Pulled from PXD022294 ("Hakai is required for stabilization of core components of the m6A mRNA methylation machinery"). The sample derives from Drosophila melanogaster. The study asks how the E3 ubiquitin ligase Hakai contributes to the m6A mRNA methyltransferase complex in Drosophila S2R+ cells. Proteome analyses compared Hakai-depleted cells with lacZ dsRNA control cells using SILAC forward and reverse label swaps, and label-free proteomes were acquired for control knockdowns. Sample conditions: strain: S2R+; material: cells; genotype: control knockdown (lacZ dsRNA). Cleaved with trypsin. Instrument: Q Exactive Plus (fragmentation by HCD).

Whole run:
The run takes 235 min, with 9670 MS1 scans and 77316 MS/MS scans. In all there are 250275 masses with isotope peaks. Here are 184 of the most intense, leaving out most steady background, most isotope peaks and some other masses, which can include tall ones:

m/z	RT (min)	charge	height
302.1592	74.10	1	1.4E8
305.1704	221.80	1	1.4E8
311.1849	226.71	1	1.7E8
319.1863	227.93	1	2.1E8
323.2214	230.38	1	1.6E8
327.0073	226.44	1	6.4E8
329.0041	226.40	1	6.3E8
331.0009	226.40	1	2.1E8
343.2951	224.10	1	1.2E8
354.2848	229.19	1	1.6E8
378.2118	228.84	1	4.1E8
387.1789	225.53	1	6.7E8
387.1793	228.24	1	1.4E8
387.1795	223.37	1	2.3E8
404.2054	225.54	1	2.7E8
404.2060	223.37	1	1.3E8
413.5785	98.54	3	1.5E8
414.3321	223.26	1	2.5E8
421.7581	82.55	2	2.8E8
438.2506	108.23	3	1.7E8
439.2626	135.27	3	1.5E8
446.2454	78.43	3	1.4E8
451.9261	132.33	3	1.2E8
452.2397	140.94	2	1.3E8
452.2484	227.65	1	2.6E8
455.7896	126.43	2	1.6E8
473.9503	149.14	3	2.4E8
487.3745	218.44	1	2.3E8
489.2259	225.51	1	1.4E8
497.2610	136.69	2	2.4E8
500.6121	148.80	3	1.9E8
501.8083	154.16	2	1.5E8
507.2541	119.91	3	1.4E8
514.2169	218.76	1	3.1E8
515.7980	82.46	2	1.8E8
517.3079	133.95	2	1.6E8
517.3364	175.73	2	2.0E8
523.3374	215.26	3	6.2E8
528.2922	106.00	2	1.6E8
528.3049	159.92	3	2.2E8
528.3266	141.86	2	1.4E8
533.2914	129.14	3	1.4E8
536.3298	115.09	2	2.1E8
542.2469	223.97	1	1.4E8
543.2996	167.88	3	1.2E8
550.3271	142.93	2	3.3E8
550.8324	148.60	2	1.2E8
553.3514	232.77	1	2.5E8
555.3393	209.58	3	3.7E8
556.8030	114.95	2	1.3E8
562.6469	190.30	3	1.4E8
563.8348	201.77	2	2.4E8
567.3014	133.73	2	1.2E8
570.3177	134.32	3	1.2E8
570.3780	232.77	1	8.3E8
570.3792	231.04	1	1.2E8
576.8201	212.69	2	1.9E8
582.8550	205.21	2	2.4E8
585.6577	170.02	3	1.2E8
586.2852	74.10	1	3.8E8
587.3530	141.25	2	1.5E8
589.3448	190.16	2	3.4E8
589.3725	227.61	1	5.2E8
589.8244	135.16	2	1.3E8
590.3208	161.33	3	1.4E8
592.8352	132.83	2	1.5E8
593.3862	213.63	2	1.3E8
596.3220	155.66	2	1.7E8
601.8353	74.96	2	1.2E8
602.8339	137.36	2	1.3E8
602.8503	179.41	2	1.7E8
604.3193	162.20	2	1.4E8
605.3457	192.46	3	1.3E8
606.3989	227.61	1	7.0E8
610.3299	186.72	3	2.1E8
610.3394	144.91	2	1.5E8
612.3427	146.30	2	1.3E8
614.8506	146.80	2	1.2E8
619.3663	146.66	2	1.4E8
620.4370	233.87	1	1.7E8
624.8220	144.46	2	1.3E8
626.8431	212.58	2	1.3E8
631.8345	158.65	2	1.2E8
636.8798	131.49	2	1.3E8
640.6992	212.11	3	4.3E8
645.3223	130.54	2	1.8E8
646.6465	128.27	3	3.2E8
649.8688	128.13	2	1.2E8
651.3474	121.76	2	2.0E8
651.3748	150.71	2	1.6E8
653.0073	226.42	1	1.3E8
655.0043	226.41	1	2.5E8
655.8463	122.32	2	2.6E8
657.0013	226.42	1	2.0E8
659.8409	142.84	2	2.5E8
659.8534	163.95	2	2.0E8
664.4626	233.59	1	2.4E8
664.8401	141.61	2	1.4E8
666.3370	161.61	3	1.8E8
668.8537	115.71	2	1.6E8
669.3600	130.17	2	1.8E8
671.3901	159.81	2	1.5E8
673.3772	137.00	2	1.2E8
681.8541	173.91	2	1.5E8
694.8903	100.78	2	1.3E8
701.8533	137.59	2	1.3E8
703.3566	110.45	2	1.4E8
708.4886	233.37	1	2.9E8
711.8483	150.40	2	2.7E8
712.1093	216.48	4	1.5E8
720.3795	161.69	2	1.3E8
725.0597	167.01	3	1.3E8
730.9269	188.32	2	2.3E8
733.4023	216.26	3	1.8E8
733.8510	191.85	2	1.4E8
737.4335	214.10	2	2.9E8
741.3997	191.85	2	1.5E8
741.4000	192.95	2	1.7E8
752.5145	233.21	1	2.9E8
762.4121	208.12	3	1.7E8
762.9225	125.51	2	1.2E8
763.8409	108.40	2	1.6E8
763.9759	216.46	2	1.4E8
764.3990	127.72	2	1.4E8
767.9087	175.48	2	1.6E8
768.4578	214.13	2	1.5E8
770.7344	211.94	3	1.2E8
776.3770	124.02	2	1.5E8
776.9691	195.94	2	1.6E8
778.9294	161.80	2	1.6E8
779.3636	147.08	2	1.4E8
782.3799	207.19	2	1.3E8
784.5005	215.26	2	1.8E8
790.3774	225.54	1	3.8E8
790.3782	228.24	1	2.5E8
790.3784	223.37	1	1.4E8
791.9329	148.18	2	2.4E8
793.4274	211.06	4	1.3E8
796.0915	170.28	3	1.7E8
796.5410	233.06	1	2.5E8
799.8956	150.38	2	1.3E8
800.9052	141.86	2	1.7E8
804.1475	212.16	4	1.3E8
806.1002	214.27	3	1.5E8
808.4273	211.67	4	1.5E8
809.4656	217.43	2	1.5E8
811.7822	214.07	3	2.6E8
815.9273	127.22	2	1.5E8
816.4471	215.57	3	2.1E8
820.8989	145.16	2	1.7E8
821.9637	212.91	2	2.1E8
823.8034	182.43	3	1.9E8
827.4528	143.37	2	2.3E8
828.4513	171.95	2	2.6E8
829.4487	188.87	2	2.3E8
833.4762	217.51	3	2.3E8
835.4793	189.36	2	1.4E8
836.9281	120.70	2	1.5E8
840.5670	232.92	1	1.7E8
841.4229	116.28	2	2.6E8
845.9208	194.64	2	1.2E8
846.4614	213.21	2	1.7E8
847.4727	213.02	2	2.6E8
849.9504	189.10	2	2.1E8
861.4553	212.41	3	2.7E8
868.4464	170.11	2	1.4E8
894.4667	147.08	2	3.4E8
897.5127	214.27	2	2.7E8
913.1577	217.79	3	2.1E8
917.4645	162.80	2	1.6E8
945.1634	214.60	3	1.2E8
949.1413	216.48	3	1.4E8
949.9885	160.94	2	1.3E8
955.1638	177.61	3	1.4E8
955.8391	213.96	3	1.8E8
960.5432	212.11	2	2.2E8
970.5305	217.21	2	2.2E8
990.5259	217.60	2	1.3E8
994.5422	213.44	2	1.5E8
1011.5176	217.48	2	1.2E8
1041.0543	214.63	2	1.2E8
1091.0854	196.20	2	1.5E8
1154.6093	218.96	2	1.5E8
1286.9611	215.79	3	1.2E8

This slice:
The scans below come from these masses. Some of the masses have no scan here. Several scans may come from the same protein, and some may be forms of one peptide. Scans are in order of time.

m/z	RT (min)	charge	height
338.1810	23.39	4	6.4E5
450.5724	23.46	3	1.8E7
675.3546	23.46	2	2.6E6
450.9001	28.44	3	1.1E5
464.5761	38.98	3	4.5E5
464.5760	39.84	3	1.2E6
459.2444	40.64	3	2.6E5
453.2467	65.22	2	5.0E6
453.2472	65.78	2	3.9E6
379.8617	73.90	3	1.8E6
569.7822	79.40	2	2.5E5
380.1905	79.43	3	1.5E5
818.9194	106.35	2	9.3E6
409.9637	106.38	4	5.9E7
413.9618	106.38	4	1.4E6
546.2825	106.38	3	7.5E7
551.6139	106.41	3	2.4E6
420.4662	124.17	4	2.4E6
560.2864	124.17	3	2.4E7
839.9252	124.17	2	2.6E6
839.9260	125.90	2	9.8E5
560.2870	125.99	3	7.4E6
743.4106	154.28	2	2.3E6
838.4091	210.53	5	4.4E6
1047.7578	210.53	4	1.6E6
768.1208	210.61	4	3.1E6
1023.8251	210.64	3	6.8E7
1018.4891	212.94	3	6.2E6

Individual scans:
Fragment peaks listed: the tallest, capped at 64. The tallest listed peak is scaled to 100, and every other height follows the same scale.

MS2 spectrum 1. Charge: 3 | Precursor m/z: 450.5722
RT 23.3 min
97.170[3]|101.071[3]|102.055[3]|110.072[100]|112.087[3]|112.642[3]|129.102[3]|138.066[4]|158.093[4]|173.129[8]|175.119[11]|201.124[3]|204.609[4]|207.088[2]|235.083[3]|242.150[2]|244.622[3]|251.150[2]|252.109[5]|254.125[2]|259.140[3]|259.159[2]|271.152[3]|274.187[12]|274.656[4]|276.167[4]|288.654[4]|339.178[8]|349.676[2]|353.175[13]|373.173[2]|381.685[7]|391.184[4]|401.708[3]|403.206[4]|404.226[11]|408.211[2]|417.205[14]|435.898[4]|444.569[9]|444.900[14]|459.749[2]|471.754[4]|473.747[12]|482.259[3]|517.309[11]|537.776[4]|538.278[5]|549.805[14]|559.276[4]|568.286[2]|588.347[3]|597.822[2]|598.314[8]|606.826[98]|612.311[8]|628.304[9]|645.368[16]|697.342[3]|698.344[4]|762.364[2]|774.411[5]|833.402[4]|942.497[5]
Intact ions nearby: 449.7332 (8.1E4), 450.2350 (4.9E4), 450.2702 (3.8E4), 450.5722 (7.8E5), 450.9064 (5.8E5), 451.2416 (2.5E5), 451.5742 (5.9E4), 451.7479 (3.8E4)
Proposed sequence: HNRPAEGALQTR
Chance of being right: 0.99
Alternative assignments: n/a
From: Clathrin heavy chain (Chc, P29742)
Fragment matches:
175.119	y1+ +R
276.167	y2+ +T
404.226	y3+ +Q
517.309	y4+ +L
259.159	y4++
588.347	y5+ +A
645.368	y6+ +G
774.411	y7+ +E
942.497	y9+ +PA
471.754	y9++
549.805	y10++ +R
606.826	y11++ +N
252.109	b2+ +HN
408.211	b3+ +R
204.609	b3++
288.654	b5++ +PA
353.175	b6++ +E
762.364	b7+ +G
381.685	b7++
833.402	b8+ +A
417.205	b8++
473.747	b9++ +L
537.776	b10++ +Q
158.093	y1-NH3+
259.140	y2-NH3+
597.822	y11-H2O++
598.314	y11-NH3++
235.083	b2-NH3+
391.184	b3-NH3+
244.622	b4-NH3++
559.276	b5-NH3+
373.173	b7-NH3++
444.569	prec-H2O+++
444.900	prec-NH3+++
242.150	int LQ
271.152	int NR
101.071	imm Q
102.055	imm E
110.072	imm H
112.087	imm R-NH3
538.278	b10++ M+1

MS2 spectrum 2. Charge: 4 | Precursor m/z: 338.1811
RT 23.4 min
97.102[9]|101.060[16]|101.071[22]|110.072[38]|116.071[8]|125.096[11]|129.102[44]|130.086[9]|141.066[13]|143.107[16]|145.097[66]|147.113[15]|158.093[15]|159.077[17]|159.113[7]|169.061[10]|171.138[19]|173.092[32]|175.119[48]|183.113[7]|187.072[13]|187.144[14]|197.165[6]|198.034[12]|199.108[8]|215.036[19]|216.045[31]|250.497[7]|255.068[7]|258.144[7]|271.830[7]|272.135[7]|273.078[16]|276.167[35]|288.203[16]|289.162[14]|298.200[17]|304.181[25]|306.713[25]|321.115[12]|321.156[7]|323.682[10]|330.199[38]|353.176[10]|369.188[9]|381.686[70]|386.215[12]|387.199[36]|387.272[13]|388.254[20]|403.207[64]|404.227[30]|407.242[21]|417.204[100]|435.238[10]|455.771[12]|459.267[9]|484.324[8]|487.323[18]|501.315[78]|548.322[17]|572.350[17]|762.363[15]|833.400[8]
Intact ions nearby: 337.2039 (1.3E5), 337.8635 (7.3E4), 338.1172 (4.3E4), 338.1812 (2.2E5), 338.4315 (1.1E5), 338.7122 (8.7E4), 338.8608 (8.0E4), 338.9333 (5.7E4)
The same neutral mass as scan 1, at another charge and at about the same time. The peaks in common include that scan's b6++, b7+, b7++, b8+, b8++, y1+, y2+ and y3+.
Proposed sequence: HNRPAEGALQTR
Chance of being right: 0.99
Alternative assignments: n/a
From: Clathrin heavy chain (Chc, P29742)
Fragment matches:
175.119	y1+ +R
276.167	y2+ +T
404.227	y3+ +Q
353.176	b6++
762.363	b7+ +G
381.686	b7++
833.400	b8+ +A
417.204	b8++
158.093	y1-NH3+
386.215	y3-H2O+
387.199	y3-NH3+
101.071	imm Q
110.072	imm H

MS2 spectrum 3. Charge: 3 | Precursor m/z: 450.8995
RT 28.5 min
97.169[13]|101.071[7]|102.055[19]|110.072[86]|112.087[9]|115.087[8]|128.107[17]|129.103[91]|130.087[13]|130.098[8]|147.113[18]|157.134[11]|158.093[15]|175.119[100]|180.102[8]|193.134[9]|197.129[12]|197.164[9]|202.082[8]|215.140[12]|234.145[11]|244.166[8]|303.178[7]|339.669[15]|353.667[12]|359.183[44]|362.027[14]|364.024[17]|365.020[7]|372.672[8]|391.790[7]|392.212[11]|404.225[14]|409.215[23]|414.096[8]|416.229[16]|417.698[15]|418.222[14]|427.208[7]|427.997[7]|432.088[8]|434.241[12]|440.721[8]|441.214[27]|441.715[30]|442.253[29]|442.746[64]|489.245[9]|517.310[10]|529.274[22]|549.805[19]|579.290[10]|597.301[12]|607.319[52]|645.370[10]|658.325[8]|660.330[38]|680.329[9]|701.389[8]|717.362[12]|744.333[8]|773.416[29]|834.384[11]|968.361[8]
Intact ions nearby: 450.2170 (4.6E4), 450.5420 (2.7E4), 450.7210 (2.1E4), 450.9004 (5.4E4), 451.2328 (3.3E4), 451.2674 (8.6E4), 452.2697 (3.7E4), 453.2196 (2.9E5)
Relative to scan 2, this peptide measures about 0.98 Da heavier. Recurring here: scan 2's y1+ and y3+. Shifted by that mass, divided by the ion's charge: scan 2's b6++ to 353.667, b8+ to 834.384, b8++ to 417.698.
Proposed sequence: HN[Deamidated]RPAEGALQTR
Chance of being right: 0.98
Alternative assignments: n/a
From: Clathrin heavy chain (Chc, P29742)
Fragment matches:
175.119	y1+ +R
404.225	y3+ +QT
517.310	y4+ +L
645.370	y6+ +GA
549.805	y10++
607.319	y11++ +N[Deamidated]
353.667	b6++
834.384	b8+ +GA
417.698	b8++
158.093	y1-NH3+
101.071	imm Q
102.055	imm E
110.072	imm H
112.087	imm R-NH3

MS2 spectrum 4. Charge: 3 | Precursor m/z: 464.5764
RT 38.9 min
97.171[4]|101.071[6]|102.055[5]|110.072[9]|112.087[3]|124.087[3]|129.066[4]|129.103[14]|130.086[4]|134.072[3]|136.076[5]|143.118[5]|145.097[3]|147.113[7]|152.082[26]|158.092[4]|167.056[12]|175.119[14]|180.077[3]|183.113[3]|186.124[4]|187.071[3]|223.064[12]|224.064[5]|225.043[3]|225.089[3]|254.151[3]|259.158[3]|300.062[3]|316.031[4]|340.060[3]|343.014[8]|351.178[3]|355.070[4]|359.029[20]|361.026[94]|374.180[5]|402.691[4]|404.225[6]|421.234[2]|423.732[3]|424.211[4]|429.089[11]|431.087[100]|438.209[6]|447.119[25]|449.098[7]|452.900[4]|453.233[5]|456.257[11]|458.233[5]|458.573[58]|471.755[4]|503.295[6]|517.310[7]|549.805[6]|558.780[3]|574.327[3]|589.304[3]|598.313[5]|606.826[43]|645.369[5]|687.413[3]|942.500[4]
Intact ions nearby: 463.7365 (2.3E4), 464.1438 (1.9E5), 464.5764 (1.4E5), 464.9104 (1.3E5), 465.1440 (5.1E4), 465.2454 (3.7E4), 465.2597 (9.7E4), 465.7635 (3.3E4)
Relative to scan 2, the neutral mass is about 42.01 Da heavier. Recurring here: scan 2's y1+ and y3+. Moved by the same mass, divided by the ion's charge: scan 2's b6++ to 374.180, b7++ to 402.691, b8++ to 438.209.
Proposed sequence: [Acetyl]-HNRPAEGALQTR
Chance of being right: 0.75
Alternative assignments: none of these (0.25)
From: Clathrin heavy chain (Chc, P29742), if the peptide is right
Fragment matches:
175.119	y1+ +R
404.225	y3+ +QT
517.310	y4+ +L
259.158	y4++
645.369	y6+ +GA
942.500	y9+ +PAE
471.755	y9++
549.805	y10++ +R
606.826	y11++ +N
180.077	b1+ +[Acetyl]-H
374.180	b6++
402.691	b7++ +G
438.209	b8++ +A
558.780	b10++ +LQ
158.092	y1-NH3+
598.313	y11-NH3++
152.082	a1+
458.573	prec-H2O+++
101.071	imm Q
102.055	imm E
110.072	imm H
112.087	imm R-NH3

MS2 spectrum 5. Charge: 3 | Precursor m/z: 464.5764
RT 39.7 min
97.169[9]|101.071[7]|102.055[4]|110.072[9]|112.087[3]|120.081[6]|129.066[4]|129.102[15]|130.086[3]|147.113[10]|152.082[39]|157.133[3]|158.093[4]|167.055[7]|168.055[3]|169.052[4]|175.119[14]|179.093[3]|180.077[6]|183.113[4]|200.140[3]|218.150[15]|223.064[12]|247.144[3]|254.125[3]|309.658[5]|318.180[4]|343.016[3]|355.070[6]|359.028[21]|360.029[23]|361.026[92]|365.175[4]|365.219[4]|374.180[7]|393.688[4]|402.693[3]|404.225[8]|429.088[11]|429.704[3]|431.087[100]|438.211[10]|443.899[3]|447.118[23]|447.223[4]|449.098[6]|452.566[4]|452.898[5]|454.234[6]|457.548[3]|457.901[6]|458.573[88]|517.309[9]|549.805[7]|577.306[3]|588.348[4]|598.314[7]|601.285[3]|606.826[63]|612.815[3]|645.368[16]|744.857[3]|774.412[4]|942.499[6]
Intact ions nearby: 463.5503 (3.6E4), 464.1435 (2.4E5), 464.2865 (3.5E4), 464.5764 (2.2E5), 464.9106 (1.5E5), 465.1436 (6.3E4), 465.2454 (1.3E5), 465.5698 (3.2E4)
Compared with scan 2, the neutral mass is about 42.01 Da heavier. Recurring here: scan 2's y1+ and y3+. Moved by the same mass, divided by the ion's charge: that scan's b6++ to 374.180, b7++ to 402.693, b8++ to 438.211.
Proposed sequence: [Acetyl]-HNRPAEGALQTR
Chance of being right: 0.80
Alternative assignments: none of these (0.20)
From: Clathrin heavy chain (Chc, P29742), if the peptide is right
Fragment matches:
175.119	y1+ +R
404.225	y3+ +QT
517.309	y4+ +L
588.348	y5+ +A
645.368	y6+ +G
774.412	y7+ +E
942.499	y9+ +PA
549.805	y10++ +R
606.826	y11++ +N
180.077	b1+ +[Acetyl]-H
309.658	b5++
374.180	b6++ +E
402.693	b7++ +G
438.211	b8++ +A
158.093	y1-NH3+
598.314	y11-NH3++
601.285	b5-NH3+
365.175	b6-H2O++
393.688	b7-H2O++
152.082	a1+
458.573	prec-H2O+++
129.066	int GA
101.071	imm Q
102.055	imm E
110.072	imm H
112.087	imm R-NH3

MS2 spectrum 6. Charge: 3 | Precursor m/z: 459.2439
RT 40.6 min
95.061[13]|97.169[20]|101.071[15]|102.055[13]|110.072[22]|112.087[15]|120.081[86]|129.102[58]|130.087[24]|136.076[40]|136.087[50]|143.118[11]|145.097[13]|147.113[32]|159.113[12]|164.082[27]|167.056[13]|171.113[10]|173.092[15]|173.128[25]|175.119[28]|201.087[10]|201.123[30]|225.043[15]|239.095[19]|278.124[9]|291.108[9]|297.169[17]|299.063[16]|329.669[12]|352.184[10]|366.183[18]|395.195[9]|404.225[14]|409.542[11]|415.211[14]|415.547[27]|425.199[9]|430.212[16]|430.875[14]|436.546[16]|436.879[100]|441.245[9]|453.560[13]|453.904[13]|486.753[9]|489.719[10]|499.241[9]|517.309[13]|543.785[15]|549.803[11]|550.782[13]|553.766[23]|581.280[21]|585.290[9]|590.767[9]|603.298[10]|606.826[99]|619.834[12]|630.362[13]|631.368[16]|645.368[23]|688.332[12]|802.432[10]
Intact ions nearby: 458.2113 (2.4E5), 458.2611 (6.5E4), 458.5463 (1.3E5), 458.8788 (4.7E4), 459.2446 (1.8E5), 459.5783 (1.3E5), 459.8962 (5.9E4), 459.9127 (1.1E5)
Against scan 2, the neutral mass is about 26.01 Da heavier. Recurring here: that scan's y1+ and y3+. Shifted by that mass, divided by the ion's charge: scan 2's b6++ to 366.183, b8++ to 430.212.
Proposed sequence: [Delta:H(2)C(2)]-HNRPAEGALQTR
Chance of being right: 0.75
Alternative assignments: none of these (0.25)
From: Clathrin heavy chain (Chc, P29742), if the peptide is right
Fragment matches:
175.119	y1+ +R
404.225	y3+ +QT
517.309	y4+ +L
645.368	y6+ +GA
549.803	y10++
606.826	y11++ +N
164.082	b1+ +[Delta:H(2)C(2)]-H
278.124	b2+ +N
366.183	b6++
430.212	b8++ +GA
486.753	b9++ +L
550.782	b10++ +Q
585.290	b5-NH3+
136.087	a1+
101.071	imm Q
102.055	imm E
110.072	imm H
112.087	imm R-NH3

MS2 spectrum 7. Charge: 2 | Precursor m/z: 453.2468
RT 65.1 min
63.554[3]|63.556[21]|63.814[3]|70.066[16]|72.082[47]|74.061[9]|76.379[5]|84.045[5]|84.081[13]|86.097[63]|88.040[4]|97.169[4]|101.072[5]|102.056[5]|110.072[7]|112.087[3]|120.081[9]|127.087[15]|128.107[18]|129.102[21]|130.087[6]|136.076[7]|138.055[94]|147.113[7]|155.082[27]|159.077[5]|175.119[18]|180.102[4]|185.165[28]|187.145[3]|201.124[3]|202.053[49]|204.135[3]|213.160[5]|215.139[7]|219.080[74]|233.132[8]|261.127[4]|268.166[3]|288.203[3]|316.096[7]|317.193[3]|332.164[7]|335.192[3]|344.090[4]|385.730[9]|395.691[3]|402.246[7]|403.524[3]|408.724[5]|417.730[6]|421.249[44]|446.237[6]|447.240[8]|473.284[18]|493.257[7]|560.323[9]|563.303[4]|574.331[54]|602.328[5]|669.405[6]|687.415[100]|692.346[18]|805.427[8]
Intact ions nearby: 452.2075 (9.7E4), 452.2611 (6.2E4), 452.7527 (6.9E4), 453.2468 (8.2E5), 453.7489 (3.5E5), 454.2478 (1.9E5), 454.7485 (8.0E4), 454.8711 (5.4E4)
Proposed sequence: AM[Oxidation]LTANLR
Chance of being right: 0.99
Alternative assignments: n/a
From: Clathrin heavy chain (Chc, P29742)
Fragment matches:
175.119	y1+ +R
288.203	y2+ +L
402.246	y3+ +N
473.284	y4+ +A
574.331	y5+ +T
687.415	y6+ +L
417.730	y7++ +M[Oxidation]
219.080	b2+ +AM[Oxidation]
332.164	b3+ +L
669.405	y6-H2O+
385.730	y7-CH4SO++
408.724	y7-H2O++
155.082	b2-CH4SO+
268.166	b3-CH4SO+
421.249	prec-CH4SO++
74.061	imm T
86.097	imm L/I
112.087	imm R-NH3

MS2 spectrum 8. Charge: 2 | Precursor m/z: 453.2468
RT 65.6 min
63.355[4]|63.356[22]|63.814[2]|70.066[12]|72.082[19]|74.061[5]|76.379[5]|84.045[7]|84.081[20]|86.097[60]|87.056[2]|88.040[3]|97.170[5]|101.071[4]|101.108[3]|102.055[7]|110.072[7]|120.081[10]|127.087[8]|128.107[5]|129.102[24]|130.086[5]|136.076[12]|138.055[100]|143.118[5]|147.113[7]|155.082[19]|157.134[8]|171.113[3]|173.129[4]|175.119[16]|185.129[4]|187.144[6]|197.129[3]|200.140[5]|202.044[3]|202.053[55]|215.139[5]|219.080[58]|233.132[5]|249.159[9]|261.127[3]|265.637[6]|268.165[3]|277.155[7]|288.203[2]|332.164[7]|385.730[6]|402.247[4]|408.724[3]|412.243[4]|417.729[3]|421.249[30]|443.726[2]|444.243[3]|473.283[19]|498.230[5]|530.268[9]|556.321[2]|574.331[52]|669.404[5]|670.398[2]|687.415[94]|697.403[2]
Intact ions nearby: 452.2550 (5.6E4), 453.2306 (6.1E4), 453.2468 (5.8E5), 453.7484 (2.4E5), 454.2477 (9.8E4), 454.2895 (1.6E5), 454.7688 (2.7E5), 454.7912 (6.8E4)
The same precursor as scan 7. The peaks in common include scan 7's b3+, y1+, y2+, y3+, y4+, y5+, y6+ and y7++.
Proposed sequence: AM[Oxidation]LTANLR
Chance of being right: 0.99
Alternative assignments: n/a
From: Clathrin heavy chain (Chc, P29742)
Fragment matches:
175.119	y1+ +R
288.203	y2+ +L
402.247	y3+ +N
473.283	y4+ +A
574.331	y5+ +T
687.415	y6+ +L
417.729	y7++ +M[Oxidation]
219.080	b2+ +AM[Oxidation]
332.164	b3+ +L
556.321	y5-H2O+
669.404	y6-H2O+
385.730	y7-CH4SO++
408.724	y7-H2O++
155.082	b2-CH4SO+
268.165	b3-CH4SO+
421.249	prec-CH4SO++
444.243	prec-H2O++
74.061	imm T
86.097	imm L/I
87.056	imm N

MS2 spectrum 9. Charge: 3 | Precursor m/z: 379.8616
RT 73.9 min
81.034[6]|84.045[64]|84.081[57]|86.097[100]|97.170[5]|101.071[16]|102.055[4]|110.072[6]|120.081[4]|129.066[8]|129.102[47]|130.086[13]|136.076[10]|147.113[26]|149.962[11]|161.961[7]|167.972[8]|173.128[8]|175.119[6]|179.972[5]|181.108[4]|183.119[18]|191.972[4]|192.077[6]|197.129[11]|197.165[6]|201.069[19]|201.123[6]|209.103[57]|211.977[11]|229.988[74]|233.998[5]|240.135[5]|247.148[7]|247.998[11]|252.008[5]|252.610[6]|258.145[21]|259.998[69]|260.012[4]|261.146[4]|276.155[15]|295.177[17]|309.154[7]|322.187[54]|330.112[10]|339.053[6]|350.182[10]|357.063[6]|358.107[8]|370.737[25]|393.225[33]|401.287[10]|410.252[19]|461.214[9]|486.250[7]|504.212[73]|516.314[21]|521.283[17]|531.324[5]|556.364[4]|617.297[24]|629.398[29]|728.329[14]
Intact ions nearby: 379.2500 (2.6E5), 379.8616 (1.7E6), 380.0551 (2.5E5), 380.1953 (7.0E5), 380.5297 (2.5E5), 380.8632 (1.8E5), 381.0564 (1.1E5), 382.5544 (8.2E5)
Proposed sequence: AHIAQLC[Nethylmaleimide]EK
Chance of being right: 0.99
Alternative assignments: n/a
From: Clathrin heavy chain (Chc, P29742)
Fragment matches:
147.113	y1+ +K
276.155	y2+ +E
504.212	y3+ +C[Nethylmaleimide]
252.610	y3++
617.297	y4+ +L
309.154	y4++
209.103	b2+ +AH
322.187	b3+ +I
393.225	b4+ +A
521.283	b5+ +Q
261.146	b5++
129.102	y1-H2O+
130.086	y1-NH3+
258.145	y2-H2O+
728.329	y5-NH3+
181.108	a2+
330.112	int C[Nethylmaleimide]E-CO
358.107	int C[Nethylmaleimide]E
84.045	imm E-H2O
84.081	imm K-NH3
86.097	imm L/I
101.071	imm Q
102.055	imm E
110.072	imm H

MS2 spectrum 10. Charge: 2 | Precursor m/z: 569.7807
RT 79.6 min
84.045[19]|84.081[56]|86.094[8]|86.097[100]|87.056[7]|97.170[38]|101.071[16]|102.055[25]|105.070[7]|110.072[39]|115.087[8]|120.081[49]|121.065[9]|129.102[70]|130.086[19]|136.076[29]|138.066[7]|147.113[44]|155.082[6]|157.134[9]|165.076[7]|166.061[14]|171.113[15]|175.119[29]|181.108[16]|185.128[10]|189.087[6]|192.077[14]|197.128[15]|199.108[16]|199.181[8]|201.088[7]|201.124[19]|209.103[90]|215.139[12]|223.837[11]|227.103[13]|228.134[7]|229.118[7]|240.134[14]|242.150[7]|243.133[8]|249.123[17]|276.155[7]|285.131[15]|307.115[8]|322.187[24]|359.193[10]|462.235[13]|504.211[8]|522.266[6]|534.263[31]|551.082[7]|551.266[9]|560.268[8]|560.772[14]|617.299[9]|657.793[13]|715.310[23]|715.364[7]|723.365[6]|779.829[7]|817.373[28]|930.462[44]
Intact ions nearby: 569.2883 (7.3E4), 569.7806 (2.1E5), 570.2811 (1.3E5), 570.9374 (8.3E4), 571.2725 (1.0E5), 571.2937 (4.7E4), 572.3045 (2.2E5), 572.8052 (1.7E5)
Compared with scan 9, the neutral mass is about 0.98 Da heavier. The peaks in common include that scan's b2+, b3+, y1+, y2+, y3+ and y4+. Moved by the same mass: scan 9's b5+ to 522.266.
Proposed sequence: AHIAQ[Deamidated]LC[Nethylmaleimide]EK
Chance of being right: 0.98
Alternative assignments: n/a
From: Clathrin heavy chain (Chc, P29742)
Fragment matches:
147.113	y1+ +K
276.155	y2+ +E
504.211	y3+ +C[Nethylmaleimide]
617.299	y4+ +L
817.373	y6+ +AQ[Deamidated]
930.462	y7+ +I
534.263	y8++ +H
209.103	b2+ +AH
322.187	b3+ +I
522.266	b5+ +AQ[Deamidated]
129.102	y1-H2O+
130.086	y1-NH3+
181.108	a2+
560.772	prec-H2O++
84.045	imm E-H2O
84.081	imm K-NH3
86.097	imm L/I
102.055	imm E
110.072	imm H

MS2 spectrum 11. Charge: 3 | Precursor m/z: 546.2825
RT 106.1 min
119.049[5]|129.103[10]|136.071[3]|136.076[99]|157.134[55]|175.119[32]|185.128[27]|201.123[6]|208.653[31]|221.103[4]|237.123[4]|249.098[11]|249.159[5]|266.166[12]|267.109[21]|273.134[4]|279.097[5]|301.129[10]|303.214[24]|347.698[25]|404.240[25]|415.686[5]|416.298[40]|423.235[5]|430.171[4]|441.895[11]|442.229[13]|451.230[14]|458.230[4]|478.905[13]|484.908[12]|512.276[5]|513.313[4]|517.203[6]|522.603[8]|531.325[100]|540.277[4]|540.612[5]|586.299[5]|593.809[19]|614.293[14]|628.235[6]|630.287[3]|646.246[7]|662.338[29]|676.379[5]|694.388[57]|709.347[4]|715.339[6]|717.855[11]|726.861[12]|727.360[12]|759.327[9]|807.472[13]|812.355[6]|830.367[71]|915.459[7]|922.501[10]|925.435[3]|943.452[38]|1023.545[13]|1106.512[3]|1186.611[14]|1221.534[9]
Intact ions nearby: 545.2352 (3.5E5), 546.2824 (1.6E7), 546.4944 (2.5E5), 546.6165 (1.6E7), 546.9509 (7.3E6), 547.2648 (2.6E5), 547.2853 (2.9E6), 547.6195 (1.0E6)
Proposed sequence: ALEHYTDLYDIKR
Chance of being right: 0.99
Alternative assignments: n/a
From: Clathrin heavy chain (Chc, P29742)
Fragment matches:
175.119	y1+ +R
303.214	y2+ +K
416.298	y3+ +I
208.653	y3++
531.325	y4+ +D
266.166	y4++
694.388	y5+ +Y
347.698	y5++
807.472	y6+ +L
404.240	y6++
922.501	y7+ +D
1023.545	y8+ +T
512.276	y8++
1186.611	y9+ +Y
593.809	y9++
662.338	y10++ +H
441.895	y10+++
726.861	y11++ +E
484.908	y11+++
522.603	y12+++ +L
185.128	b2+ +AL
451.230	b4+ +EH
614.293	b5+ +Y
715.339	b6+ +T
830.367	b7+ +D
415.686	b7++
943.452	b8+ +L
1106.512	b9+ +Y
1221.534	b10+ +D
513.313	y4-H2O+
676.379	y5-H2O+
717.855	y11-H2O++
812.355	b7-H2O+
925.435	b8-H2O+
157.134	a2+
423.235	a4+
586.299	a5+
915.459	a8+
540.277	prec-H2O+++
540.612	prec-NH3+++
249.098	int EH-H2O
267.109	int EH
273.134	int HY-CO
279.097	int YD
301.129	int HY
430.171	int EHY
517.203	int HYTD
136.076	imm Y
442.229	y10+++ M+1
727.360	y11++ M+1

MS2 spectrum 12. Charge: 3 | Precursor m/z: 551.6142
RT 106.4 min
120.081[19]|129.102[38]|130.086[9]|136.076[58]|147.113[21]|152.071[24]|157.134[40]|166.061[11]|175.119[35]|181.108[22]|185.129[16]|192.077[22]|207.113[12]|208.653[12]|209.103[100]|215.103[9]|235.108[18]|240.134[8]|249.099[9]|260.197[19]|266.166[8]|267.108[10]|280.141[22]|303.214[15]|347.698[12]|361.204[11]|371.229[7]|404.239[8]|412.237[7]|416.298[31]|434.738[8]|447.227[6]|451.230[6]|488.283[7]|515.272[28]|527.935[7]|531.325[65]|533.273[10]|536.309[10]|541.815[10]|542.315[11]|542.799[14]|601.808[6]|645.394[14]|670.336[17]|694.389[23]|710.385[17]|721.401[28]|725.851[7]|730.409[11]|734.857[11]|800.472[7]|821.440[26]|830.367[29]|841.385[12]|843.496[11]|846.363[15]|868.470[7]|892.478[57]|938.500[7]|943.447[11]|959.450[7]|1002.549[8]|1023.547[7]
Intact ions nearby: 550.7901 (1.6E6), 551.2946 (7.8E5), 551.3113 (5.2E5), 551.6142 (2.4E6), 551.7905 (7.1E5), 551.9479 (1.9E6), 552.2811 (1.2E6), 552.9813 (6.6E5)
Proposed sequence: no confident match

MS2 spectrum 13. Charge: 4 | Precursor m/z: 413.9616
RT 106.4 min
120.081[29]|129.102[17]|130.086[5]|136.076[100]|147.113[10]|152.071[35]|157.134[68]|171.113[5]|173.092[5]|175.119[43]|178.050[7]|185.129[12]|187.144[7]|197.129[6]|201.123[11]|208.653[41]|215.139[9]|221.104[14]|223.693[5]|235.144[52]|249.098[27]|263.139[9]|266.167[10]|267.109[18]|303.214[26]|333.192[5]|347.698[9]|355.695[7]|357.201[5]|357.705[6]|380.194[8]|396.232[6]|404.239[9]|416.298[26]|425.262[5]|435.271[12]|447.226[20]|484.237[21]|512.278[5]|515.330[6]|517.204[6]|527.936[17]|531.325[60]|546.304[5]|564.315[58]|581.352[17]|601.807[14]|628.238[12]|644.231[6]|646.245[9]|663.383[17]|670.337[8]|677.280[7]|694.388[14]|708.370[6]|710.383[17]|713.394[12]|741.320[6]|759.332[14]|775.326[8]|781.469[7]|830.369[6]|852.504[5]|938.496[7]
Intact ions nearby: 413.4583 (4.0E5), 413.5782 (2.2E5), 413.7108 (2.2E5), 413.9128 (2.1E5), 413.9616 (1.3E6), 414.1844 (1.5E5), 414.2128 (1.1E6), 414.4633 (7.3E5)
Proposed sequence: ALEH[Oxidation]YTDLYDIKR
Chance of being right: 0.40
Alternative assignments: none of these (0.60)
From: Clathrin heavy chain (Chc, P29742), if the peptide is right
Fragment matches:
175.119	y1+ +R
303.214	y2+ +K
416.298	y3+ +I
208.653	y3++
531.325	y4+ +D
266.167	y4++
694.388	y5+ +Y
347.698	y5++
404.239	y6++ +L
512.278	y8++ +TD
670.337	y10++ +H[Oxidation]Y
447.226	y10+++
527.936	y12+++ +LE
185.129	b2+ +AL
157.134	a2+
136.076	imm Y

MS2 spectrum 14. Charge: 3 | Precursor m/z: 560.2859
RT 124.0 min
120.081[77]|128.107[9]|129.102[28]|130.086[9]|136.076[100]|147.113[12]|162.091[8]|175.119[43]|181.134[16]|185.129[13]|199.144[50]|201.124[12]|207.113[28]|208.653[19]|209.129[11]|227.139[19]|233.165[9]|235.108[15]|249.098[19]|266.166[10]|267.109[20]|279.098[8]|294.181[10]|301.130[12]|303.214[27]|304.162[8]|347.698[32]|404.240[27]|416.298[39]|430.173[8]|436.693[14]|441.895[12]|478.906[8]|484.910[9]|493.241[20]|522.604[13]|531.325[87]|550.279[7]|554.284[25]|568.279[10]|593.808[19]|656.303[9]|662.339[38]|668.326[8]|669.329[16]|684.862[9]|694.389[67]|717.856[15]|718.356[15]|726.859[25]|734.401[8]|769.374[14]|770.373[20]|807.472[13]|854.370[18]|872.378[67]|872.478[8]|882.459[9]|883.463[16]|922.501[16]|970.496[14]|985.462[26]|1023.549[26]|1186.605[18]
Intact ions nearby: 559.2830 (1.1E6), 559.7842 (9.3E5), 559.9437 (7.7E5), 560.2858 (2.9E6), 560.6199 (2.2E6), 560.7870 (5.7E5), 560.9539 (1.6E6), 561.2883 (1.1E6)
Compared with scan 11, the neutral mass is about 42.01 Da heavier. Recurring here: scan 11's y8+, y9+, y9++, y10++, y10+++, y11++, y11+++ and y12+++. Moved by the same mass, divided by the ion's charge: scan 11's b2+ to 227.139, b4+ to 493.241, b5+ to 656.303, b7+ to 872.378, b7++ to 436.693.
Proposed sequence: [Acetyl]-ALEHYTDLYDIKR
Chance of being right: 0.85
Alternative assignments: none of these (0.15)
From: Clathrin heavy chain (Chc, P29742)
Fragment matches:
175.119	y1+ +R
303.214	y2+ +K
416.298	y3+ +I
208.653	y3++
531.325	y4+ +D
266.166	y4++
694.389	y5+ +Y
347.698	y5++
807.472	y6+ +L
404.240	y6++
922.501	y7+ +D
1023.549	y8+ +T
1186.605	y9+ +Y
593.808	y9++
662.339	y10++ +H
441.895	y10+++
726.859	y11++ +E
484.910	y11+++
522.604	y12+++ +L
227.139	b2+ +[Acetyl]-AL
493.241	b4+ +EH
656.303	b5+ +Y
872.378	b7+ +TD
436.693	b7++
985.462	b8+ +L
717.856	y11-H2O++
209.129	b2-H2O+
854.370	b7-H2O+
199.144	a2+
554.284	prec-H2O+++
249.098	int EH-H2O
267.109	int EH
279.098	int YD
301.130	int HY
430.173	int EHY
136.076	imm Y
718.356	y11-H2O++ M+1

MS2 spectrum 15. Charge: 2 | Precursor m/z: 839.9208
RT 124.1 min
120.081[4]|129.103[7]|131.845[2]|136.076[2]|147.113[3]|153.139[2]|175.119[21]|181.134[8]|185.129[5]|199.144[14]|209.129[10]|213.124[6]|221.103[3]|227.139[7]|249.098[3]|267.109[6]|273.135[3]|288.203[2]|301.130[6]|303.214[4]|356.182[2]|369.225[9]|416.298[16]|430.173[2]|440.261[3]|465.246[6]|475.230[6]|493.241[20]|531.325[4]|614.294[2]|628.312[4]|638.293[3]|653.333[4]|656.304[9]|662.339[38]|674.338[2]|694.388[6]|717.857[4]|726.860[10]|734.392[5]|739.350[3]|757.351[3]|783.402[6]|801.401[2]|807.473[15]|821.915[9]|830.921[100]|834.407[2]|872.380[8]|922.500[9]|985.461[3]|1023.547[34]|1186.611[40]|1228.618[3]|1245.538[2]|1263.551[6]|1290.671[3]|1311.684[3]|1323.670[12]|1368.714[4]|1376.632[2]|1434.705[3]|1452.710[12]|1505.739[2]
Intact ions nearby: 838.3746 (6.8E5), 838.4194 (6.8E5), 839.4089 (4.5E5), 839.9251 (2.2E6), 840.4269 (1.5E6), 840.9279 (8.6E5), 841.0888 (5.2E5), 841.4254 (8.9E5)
Same neutral mass as scan 14, in a different charge state and at about the same time. Shared peaks include that scan's y4+, y5+, y6+, y7+, y8+, y9+, y10++ and y11++.
Proposed sequence: [Acetyl]-ALEHYTDLYDIKR
Chance of being right: 0.80
Alternative assignments: none of these (0.20)
From: Clathrin heavy chain (Chc, P29742), if the peptide is right
Fragment matches:
175.119	y1+ +R
303.214	y2+ +K
416.298	y3+ +I
531.325	y4+ +D
694.388	y5+ +Y
807.473	y6+ +L
922.500	y7+ +D
1023.547	y8+ +T
1186.611	y9+ +Y
1323.670	y10+ +H
662.339	y10++
1452.710	y11+ +E
726.860	y11++
783.402	y12++ +L
227.139	b2+ +[Acetyl]-AL
356.182	b3+ +E
493.241	b4+ +H
656.304	b5+ +Y
757.351	b6+ +T
872.380	b7+ +D
985.461	b8+ +L
1263.551	b10+ +YD
1376.632	b11+ +I
653.333	y10-H2O++
1434.705	y11-H2O+
717.857	y11-H2O++
209.129	b2-H2O+
475.230	b4-H2O+
638.293	b5-H2O+
1245.538	b10-H2O+
199.144	a2+
465.246	a4+
628.312	a5+
830.921	prec-H2O++
249.098	int EH-H2O
267.109	int EH
273.135	int HY-CO
301.130	int HY
430.173	int EHY
136.076	imm Y

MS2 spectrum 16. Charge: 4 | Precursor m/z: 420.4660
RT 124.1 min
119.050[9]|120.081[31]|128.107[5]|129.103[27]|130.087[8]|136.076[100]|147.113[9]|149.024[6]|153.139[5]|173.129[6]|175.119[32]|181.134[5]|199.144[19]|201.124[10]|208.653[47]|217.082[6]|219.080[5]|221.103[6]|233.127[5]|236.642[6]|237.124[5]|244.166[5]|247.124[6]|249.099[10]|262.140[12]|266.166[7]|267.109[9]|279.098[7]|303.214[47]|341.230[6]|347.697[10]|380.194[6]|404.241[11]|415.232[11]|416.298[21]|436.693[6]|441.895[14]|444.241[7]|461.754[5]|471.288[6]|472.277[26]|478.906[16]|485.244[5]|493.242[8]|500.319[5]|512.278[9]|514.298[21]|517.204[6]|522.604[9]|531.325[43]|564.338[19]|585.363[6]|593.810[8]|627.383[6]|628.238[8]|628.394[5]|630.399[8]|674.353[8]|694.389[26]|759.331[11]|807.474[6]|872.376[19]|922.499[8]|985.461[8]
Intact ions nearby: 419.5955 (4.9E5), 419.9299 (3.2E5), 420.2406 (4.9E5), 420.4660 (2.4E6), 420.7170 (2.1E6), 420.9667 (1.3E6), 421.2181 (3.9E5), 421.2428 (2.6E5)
Same neutral mass as scan 14, in a different charge state and at about the same time. Recurring here: scan 14's y5+, y5++, y6+, y6++, y7+, y9++, y10+++ and y12+++.
Proposed sequence: [Acetyl]-ALEHYTDLYDIKR
Chance of being right: 0.80
Alternative assignments: none of these (0.20)
From: Clathrin heavy chain (Chc, P29742), if the peptide is right
Fragment matches:
175.119	y1+ +R
303.214	y2+ +K
416.298	y3+ +I
208.653	y3++
531.325	y4+ +D
266.166	y4++
694.389	y5+ +Y
347.697	y5++
807.474	y6+ +L
404.241	y6++
922.499	y7+ +D
461.754	y7++
512.278	y8++ +T
593.810	y9++ +Y
441.895	y10+++ +H
522.604	y12+++ +LE
493.242	b4+
247.124	b4++
872.376	b7+ +YTD
436.693	b7++
985.461	b8+ +L
514.298	y4-NH3+
199.144	a2+
217.082	int TD
249.099	int EH-H2O
267.109	int EH
279.098	int YD
380.194	int LEH
517.204	int HYTD
136.076	imm Y

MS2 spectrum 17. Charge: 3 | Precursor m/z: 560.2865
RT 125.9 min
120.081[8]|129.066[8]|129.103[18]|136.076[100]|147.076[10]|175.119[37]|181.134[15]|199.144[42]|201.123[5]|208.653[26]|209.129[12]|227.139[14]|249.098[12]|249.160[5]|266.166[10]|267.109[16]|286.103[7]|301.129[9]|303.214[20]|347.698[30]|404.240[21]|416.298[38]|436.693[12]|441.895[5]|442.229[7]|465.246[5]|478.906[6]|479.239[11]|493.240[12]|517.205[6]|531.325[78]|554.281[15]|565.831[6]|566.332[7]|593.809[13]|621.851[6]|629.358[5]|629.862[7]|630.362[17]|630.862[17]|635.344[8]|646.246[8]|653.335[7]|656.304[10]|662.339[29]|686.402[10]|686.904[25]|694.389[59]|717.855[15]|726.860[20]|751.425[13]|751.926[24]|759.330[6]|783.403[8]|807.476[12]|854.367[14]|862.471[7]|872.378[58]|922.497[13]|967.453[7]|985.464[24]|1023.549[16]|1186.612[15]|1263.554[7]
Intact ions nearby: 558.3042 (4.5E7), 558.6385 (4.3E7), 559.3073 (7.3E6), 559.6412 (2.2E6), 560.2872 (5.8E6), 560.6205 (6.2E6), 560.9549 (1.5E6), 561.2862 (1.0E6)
The same precursor as scan 14, but 2 min later. Recurring here: scan 14's y6++, y7+, y8+, y9+, y9++, y10++, y10+++ and y11++.
Proposed sequence: [Acetyl]-ALEHYTDLYDIKR
Chance of being right: 0.90
Alternative assignments: n/a
From: Clathrin heavy chain (Chc, P29742)
Fragment matches:
175.119	y1+ +R
303.214	y2+ +K
416.298	y3+ +I
208.653	y3++
531.325	y4+ +D
266.166	y4++
694.389	y5+ +Y
347.698	y5++
807.476	y6+ +L
404.240	y6++
922.497	y7+ +D
1023.549	y8+ +T
1186.612	y9+ +Y
593.809	y9++
662.339	y10++ +H
441.895	y10+++
726.860	y11++ +E
783.403	y12++ +L
227.139	b2+ +[Acetyl]-AL
493.240	b4+ +EH
656.304	b5+ +Y
872.378	b7+ +TD
436.693	b7++
985.464	b8+ +L
1263.554	b10+ +YD
653.335	y10-H2O++
717.855	y11-H2O++
209.129	b2-H2O+
854.367	b7-H2O+
967.453	b8-H2O+
199.144	a2+
465.246	a4+
554.281	prec-H2O+++
249.098	int EH-H2O
267.109	int EH
301.129	int HY
517.205	int HYTD
136.076	imm Y
442.229	y10+++ M+1

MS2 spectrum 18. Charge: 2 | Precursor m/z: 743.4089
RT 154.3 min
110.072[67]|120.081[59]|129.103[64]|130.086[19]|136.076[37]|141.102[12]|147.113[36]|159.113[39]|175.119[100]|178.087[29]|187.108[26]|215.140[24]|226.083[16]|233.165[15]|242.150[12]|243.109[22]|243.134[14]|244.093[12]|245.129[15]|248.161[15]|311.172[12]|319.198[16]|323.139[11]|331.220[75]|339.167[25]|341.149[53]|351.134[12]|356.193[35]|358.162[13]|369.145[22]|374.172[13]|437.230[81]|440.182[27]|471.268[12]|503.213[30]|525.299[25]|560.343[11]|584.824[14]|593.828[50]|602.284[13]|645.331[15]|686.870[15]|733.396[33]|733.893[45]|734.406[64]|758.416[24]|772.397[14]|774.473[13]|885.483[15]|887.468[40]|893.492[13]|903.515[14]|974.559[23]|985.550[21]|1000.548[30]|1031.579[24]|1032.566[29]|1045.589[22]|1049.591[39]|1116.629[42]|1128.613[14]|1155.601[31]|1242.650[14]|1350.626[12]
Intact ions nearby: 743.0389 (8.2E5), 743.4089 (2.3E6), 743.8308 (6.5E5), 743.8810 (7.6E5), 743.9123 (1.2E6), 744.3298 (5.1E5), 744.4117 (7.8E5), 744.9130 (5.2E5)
Proposed sequence: QNLQIC[Nethylmaleimide]VQIATK via the M+2 peak
Chance of being right: 0.90
Alternative assignments: n/a
From: Clathrin heavy chain (Chc, P29742)
Fragment matches:
147.113	y1+ +K
248.161	y2+ +T
319.198	y3+ +A
560.343	y5+ +QI
887.468	y7+ +C[Nethylmaleimide]V
1000.548	y8+ +I
1128.613	y9+ +Q
243.109	b2+ +QN
356.193	b3+ +L
129.103	y1-H2O+
130.086	y1-NH3+
226.083	b2-NH3+
339.167	b3-NH3+
733.396	prec-H2O++
733.893	prec-NH3++

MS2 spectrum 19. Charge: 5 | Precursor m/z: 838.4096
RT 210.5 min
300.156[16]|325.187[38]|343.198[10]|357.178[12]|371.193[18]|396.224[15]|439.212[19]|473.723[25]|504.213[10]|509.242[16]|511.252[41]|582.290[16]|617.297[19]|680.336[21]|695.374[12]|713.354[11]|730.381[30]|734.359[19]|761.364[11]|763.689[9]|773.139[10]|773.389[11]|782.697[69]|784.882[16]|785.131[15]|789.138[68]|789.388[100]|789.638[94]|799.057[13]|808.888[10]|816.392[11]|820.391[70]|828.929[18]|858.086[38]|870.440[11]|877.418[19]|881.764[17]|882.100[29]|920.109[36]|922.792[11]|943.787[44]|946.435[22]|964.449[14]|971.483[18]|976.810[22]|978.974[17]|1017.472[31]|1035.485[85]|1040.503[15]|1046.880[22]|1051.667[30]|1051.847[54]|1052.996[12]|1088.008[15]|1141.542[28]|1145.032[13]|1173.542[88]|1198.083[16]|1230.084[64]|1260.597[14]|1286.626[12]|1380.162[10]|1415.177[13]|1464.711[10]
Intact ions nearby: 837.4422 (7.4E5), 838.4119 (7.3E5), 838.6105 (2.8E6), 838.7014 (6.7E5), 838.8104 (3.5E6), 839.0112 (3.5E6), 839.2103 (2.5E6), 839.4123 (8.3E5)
Proposed sequence: LLEMNLM[Dioxidation]SAPQVADAILGNAM[Oxidation]FTHYDRAHIAQLC[Nethylmaleimide]EK
Chance of being right: 0.30
Alternative assignments: LLEM[Dioxidation]NLMSAPQVADAILGNAM[Oxidation]FTHYDRAHIAQLC[Nethylmaleimide]EK (0.10); none of these (0.60)
From: Clathrin heavy chain (Chc, P29742), if the peptide is right
Fragment matches, assuming the first:
504.213	y3+ +C[Nethylmaleimide]EK
617.297	y4+ +L
816.392	y6+ +AQ
978.974	y15++
1088.008	y17++ +AM[Oxidation]
1145.032	y18++ +N
763.689	y18+++
1173.542	y19++ +G
782.697	y19+++
1230.084	y20++ +L
820.391	y20+++
1286.626	y21++ +I
858.086	y21+++
881.764	y22+++ +A
920.109	y23+++ +D
1415.177	y24++ +A
943.787	y24+++
1464.711	y25++ +V
976.810	y25+++
1051.847	y27+++ +PQ
877.418	b7+
964.449	b8+ +S
1035.485	b9+ +A
1260.597	b11+ +PQ
1141.542	y19-CH4SO++
1198.083	y20-CH4SO++
946.435	b8-H2O+
1017.472	b9-H2O+
300.156	int DAI
325.187	int PQV
357.178	int VADA
371.193	int ADAI
396.224	int APQV
511.252	int PQVAD
582.290	int PQVADA
882.100	y22+++ M+1

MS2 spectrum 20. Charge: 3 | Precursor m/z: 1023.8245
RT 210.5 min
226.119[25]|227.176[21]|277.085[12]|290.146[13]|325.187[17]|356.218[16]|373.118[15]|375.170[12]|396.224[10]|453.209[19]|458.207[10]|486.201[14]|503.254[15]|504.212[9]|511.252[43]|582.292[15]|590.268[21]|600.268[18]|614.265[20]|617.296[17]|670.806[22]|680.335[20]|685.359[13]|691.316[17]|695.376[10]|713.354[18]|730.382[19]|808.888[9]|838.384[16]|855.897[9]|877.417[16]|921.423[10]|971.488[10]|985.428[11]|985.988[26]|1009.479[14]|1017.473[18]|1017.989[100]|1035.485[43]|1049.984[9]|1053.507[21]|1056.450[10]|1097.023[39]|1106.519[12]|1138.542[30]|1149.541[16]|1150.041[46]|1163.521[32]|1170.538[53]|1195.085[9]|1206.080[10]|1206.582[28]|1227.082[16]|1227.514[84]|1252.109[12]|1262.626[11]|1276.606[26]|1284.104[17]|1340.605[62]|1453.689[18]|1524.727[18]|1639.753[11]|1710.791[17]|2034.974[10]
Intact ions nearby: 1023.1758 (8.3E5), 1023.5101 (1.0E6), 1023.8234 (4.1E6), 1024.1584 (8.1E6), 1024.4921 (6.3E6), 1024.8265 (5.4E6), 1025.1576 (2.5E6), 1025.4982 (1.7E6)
Proposed sequence: LLEMNLM[Dioxidation]SAPQVADAILGNAM[Oxidation]FTHYDR
Chance of being right: 0.55
Alternative assignments: LLEM[Dioxidation]NLMSAPQVADAILGNAM[Oxidation]FTHYDR (0.35)
From: Clathrin heavy chain (Chc, P29742)
Fragment matches, assuming the first:
290.146	y2+ +DR
453.209	y3+ +Y
590.268	y4+ +H
691.316	y5+ +T
838.384	y6+ +F
985.428	y7+ +M[Oxidation]
1056.450	y8+ +A
1227.514	y10+ +GN
614.265	y10++
1340.605	y11+ +L
670.806	y11++
1453.689	y12+ +I
1524.727	y13+ +A
1639.753	y14+ +D
1710.791	y15+ +A
855.897	y15++
2034.974	y18+ +PQV
1017.989	y18++
1053.507	y19++ +A
1097.023	y20++ +S
227.176	b2+ +LL
356.218	b3+ +E
877.417	b7+
1035.485	b9+ +SA
921.423	y7-CH4SO+
1163.521	y10-CH4SO+
1276.606	y11-CH4SO+
985.988	y18-CH4SO++
1009.479	y18-NH3++
1017.473	b9-H2O+
226.119	int PQ
325.187	int PQV
396.224	int APQV
511.252	int PQVAD
582.292	int PQVADA

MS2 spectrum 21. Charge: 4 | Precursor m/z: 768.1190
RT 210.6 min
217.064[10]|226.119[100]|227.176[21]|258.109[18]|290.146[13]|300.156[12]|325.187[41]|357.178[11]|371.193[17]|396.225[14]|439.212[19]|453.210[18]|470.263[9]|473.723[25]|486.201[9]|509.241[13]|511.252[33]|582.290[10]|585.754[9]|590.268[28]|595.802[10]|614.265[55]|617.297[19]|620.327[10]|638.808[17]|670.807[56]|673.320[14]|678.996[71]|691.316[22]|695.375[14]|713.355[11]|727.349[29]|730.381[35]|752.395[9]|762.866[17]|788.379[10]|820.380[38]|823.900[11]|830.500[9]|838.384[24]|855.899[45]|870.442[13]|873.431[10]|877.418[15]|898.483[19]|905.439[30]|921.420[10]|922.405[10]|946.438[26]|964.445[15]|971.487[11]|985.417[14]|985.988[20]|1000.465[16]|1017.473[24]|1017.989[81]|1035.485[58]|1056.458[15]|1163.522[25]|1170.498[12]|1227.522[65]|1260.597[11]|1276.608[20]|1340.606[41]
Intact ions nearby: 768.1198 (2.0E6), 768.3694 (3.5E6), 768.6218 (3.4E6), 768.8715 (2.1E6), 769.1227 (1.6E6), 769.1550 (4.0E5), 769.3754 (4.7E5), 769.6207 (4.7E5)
Proposed sequence: LLEMNLM[Dioxidation]SAPQVADAILGNAM[Oxidation]FTHYDR
Chance of being right: 0.60
Alternative assignments: LLEM[Dioxidation]NLMSAPQVADAILGNAM[Oxidation]FTHYDR (0.30)
From: Clathrin heavy chain (Chc, P29742)
Fragment matches, assuming the first:
290.146	y2+ +DR
453.210	y3+ +Y
590.268	y4+ +H
691.316	y5+ +T
838.384	y6+ +F
985.417	y7+ +M[Oxidation]
1056.458	y8+ +A
1170.498	y9+ +N
585.754	y9++
1227.522	y10+ +G
614.265	y10++
1340.606	y11+ +L
670.807	y11++
727.349	y12++ +I
762.866	y13++ +A
820.380	y14++ +D
855.899	y15++ +A
905.439	y16++ +V
1017.989	y18++ +PQ
678.996	y18+++
227.176	b2+ +LL
877.418	b7+
964.445	b8+ +S
1035.485	b9+ +A
1260.597	b11+ +PQ
921.420	y7-CH4SO+
1163.522	y10-CH4SO+
1276.608	y11-CH4SO+
638.808	y11-CH4SO++
788.379	y14-CH4SO++
823.900	y15-CH4SO++
873.431	y16-CH4SO++
985.988	y18-CH4SO++
946.438	b8-H2O+
1017.473	b9-H2O+
226.119	int PQ
258.109	int ADA
300.156	int DAI
325.187	int PQV
357.178	int VADA
371.193	int ADAI
396.225	int APQV
511.252	int PQVAD
582.290	int PQVADA

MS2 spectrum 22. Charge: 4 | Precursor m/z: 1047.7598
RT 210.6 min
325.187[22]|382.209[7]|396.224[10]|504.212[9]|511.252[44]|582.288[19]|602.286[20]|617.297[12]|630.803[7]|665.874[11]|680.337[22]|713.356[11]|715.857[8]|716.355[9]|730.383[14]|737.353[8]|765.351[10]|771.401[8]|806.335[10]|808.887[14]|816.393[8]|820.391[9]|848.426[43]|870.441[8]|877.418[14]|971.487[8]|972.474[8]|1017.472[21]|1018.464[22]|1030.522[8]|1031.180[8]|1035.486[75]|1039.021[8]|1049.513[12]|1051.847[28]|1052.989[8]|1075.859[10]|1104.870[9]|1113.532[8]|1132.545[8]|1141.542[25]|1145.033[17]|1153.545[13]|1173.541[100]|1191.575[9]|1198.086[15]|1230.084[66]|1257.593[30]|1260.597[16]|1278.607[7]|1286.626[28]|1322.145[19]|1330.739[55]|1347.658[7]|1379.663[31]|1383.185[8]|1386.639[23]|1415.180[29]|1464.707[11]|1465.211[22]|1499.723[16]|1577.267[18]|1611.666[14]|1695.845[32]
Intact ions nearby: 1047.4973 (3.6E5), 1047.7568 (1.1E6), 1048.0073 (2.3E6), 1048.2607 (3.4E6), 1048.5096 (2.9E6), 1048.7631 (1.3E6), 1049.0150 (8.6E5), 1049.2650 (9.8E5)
Proposed sequence: LLEMNLM[Dioxidation]SAPQVADAILGNAM[Oxidation]FTHYDRAHIAQLC[Nethylmaleimide]EK
Chance of being right: 0.20
Alternative assignments: LLEM[Dioxidation]NLMSAPQVADAILGNAM[Oxidation]FTHYDRAHIAQLC[Nethylmaleimide]EK (0.15); none of these (0.65)
From: Clathrin heavy chain (Chc, P29742), if the peptide is right
Fragment matches, assuming the first:
504.212	y3+ +C[Nethylmaleimide]EK
617.297	y4+ +L
816.393	y6+ +AQ
1145.033	y18++
1173.541	y19++ +G
1230.084	y20++ +L
820.391	y20+++
1286.626	y21++ +I
1322.145	y22++ +A
1379.663	y23++ +D
1415.180	y24++ +A
1464.707	y25++ +V
1577.267	y27++ +PQ
1051.847	y27+++
877.418	b7+
1035.486	b9+ +SA
1132.545	b10+ +P
1260.597	b11+ +Q
1049.513	y8-NH3+
1141.542	y19-CH4SO++
1198.086	y20-CH4SO++
1347.658	y23-CH4SO++
1383.185	y24-CH4SO++
1017.472	b9-H2O+
1018.464	b9-NH3+
325.187	int PQV
396.224	int APQV
511.252	int PQVAD
582.288	int PQVADA
1465.211	y25++ M+1

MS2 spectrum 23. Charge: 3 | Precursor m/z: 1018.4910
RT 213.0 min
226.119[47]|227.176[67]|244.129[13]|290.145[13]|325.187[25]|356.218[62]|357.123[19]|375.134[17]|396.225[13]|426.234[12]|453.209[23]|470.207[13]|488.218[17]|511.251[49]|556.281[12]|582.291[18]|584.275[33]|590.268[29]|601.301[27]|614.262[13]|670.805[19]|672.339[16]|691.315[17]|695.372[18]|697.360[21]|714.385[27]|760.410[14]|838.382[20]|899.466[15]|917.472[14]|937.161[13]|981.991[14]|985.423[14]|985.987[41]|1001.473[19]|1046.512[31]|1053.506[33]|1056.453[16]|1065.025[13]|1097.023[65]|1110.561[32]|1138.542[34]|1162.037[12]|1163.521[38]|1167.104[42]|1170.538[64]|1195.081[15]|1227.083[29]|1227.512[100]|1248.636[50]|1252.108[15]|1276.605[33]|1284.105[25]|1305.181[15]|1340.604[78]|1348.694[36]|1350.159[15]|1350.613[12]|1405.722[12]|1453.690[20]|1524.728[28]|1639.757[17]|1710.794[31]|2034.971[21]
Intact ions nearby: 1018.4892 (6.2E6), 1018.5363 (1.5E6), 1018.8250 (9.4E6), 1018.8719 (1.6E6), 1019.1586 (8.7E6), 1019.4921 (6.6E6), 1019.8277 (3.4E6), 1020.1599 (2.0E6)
Proposed sequence: LLEMNLM[Oxidation]SAPQVADAILGNAM[Oxidation]FTHYDR
Chance of being right: 0.99
Alternative assignments: n/a
From: Clathrin heavy chain (Chc, P29742)
Fragment matches:
290.145	y2+ +DR
453.209	y3+ +Y
590.268	y4+ +H
691.315	y5+ +T
838.382	y6+ +F
985.423	y7+ +M[Oxidation]
1056.453	y8+ +A
1227.512	y10+ +GN
614.262	y10++
1340.604	y11+ +L
670.805	y11++
1453.690	y12+ +I
1524.728	y13+ +A
1639.757	y14+ +D
1710.794	y15+ +A
2034.971	y18+ +PQV
1053.506	y19++ +A
1097.023	y20++ +S
1170.538	y21++ +M[Oxidation]
1227.083	y22++ +L
1284.105	y23++ +N
227.176	b2+ +LL
356.218	b3+ +E
601.301	b5+ +MN
714.385	b6+ +L
1163.521	y10-CH4SO+
1276.605	y11-CH4SO+
1065.025	y20-CH4SO++
1138.542	y21-CH4SO++
1162.037	y21-NH3++
1195.081	y22-CH4SO++
1252.108	y23-CH4SO++
584.275	b5-NH3+
697.360	b6-NH3+
1001.473	b9-H2O+
226.119	int PQ
325.187	int PQV
357.123	int EMN-H2O
375.134	int EMN
396.225	int APQV
488.218	int LEMN
511.251	int PQVAD
582.291	int PQVADA

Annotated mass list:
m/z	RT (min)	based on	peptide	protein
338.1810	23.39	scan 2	HNRPAEGALQTR	Chc
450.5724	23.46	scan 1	HNRPAEGALQTR	Chc
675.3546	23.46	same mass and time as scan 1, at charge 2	HNRPAEGALQTR	Chc
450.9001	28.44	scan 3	HN[Deamidated]RPAEGALQTR	Chc
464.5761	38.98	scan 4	[Acetyl]-HNRPAEGALQTR (uncertain)	Chc, if the peptide is right
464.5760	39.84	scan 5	[Acetyl]-HNRPAEGALQTR (uncertain)	Chc, if the peptide is right
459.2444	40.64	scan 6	[Delta:H(2)C(2)]-HNRPAEGALQTR (uncertain)	Chc, if the peptide is right
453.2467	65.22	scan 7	AM[Oxidation]LTANLR	Chc
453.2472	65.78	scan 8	AM[Oxidation]LTANLR	Chc
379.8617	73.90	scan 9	AHIAQLC[Nethylmaleimide]EK	Chc
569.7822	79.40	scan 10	AHIAQ[Deamidated]LC[Nethylmaleimide]EK	Chc
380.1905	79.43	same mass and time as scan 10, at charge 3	AHIAQ[Deamidated]LC[Nethylmaleimide]EK	Chc
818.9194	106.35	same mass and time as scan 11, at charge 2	ALEHYTDLYDIKR	Chc
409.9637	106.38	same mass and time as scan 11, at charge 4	ALEHYTDLYDIKR	Chc
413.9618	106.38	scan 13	ALEH[Oxidation]YTDLYDIKR (only a guess)	Chc, if the peptide is right
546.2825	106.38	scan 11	ALEHYTDLYDIKR	Chc
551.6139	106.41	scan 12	unknown	-
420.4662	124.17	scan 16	[Acetyl]-ALEHYTDLYDIKR (uncertain)	Chc, if the peptide is right
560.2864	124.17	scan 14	[Acetyl]-ALEHYTDLYDIKR	Chc
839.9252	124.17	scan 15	[Acetyl]-ALEHYTDLYDIKR (uncertain)	Chc, if the peptide is right
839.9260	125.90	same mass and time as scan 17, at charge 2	[Acetyl]-ALEHYTDLYDIKR	Chc
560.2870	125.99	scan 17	[Acetyl]-ALEHYTDLYDIKR	Chc
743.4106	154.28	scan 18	QNLQIC[Nethylmaleimide]VQIATK via the M+2 peak	Chc
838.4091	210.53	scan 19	LLEMNLM[Dioxidation]SAPQVADAILGNAM[Oxidation]FTHYDRAHIAQLC[Nethylmaleimide]EK (only a guess)	Chc, if the peptide is right
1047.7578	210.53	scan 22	LLEMNLM[Dioxidation]SAPQVADAILGNAM[Oxidation]FTHYDRAHIAQLC[Nethylmaleimide]EK (only a guess)	Chc, if the peptide is right
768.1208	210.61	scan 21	LLEMNLM[Dioxidation]SAPQVADAILGNAM[Oxidation]FTHYDR (site uncertain)	Chc
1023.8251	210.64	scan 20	LLEMNLM[Dioxidation]SAPQVADAILGNAM[Oxidation]FTHYDR (site uncertain)	Chc
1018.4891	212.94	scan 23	LLEMNLM[Oxidation]SAPQVADAILGNAM[Oxidation]FTHYDR	Chc

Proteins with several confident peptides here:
- Scans 1, 2, 3, 7, 8, 9, 10, 11, 14, 17, 18, 20, 21 and 23: 6 peptides of Clathrin heavy chain (Chc, P29742). These scans cover residues 573-620, 627-639 and 670-689 of its 1678 residues. Scans 4, 5, 6, 13, 15, 16, 19 and 22 may belong here too.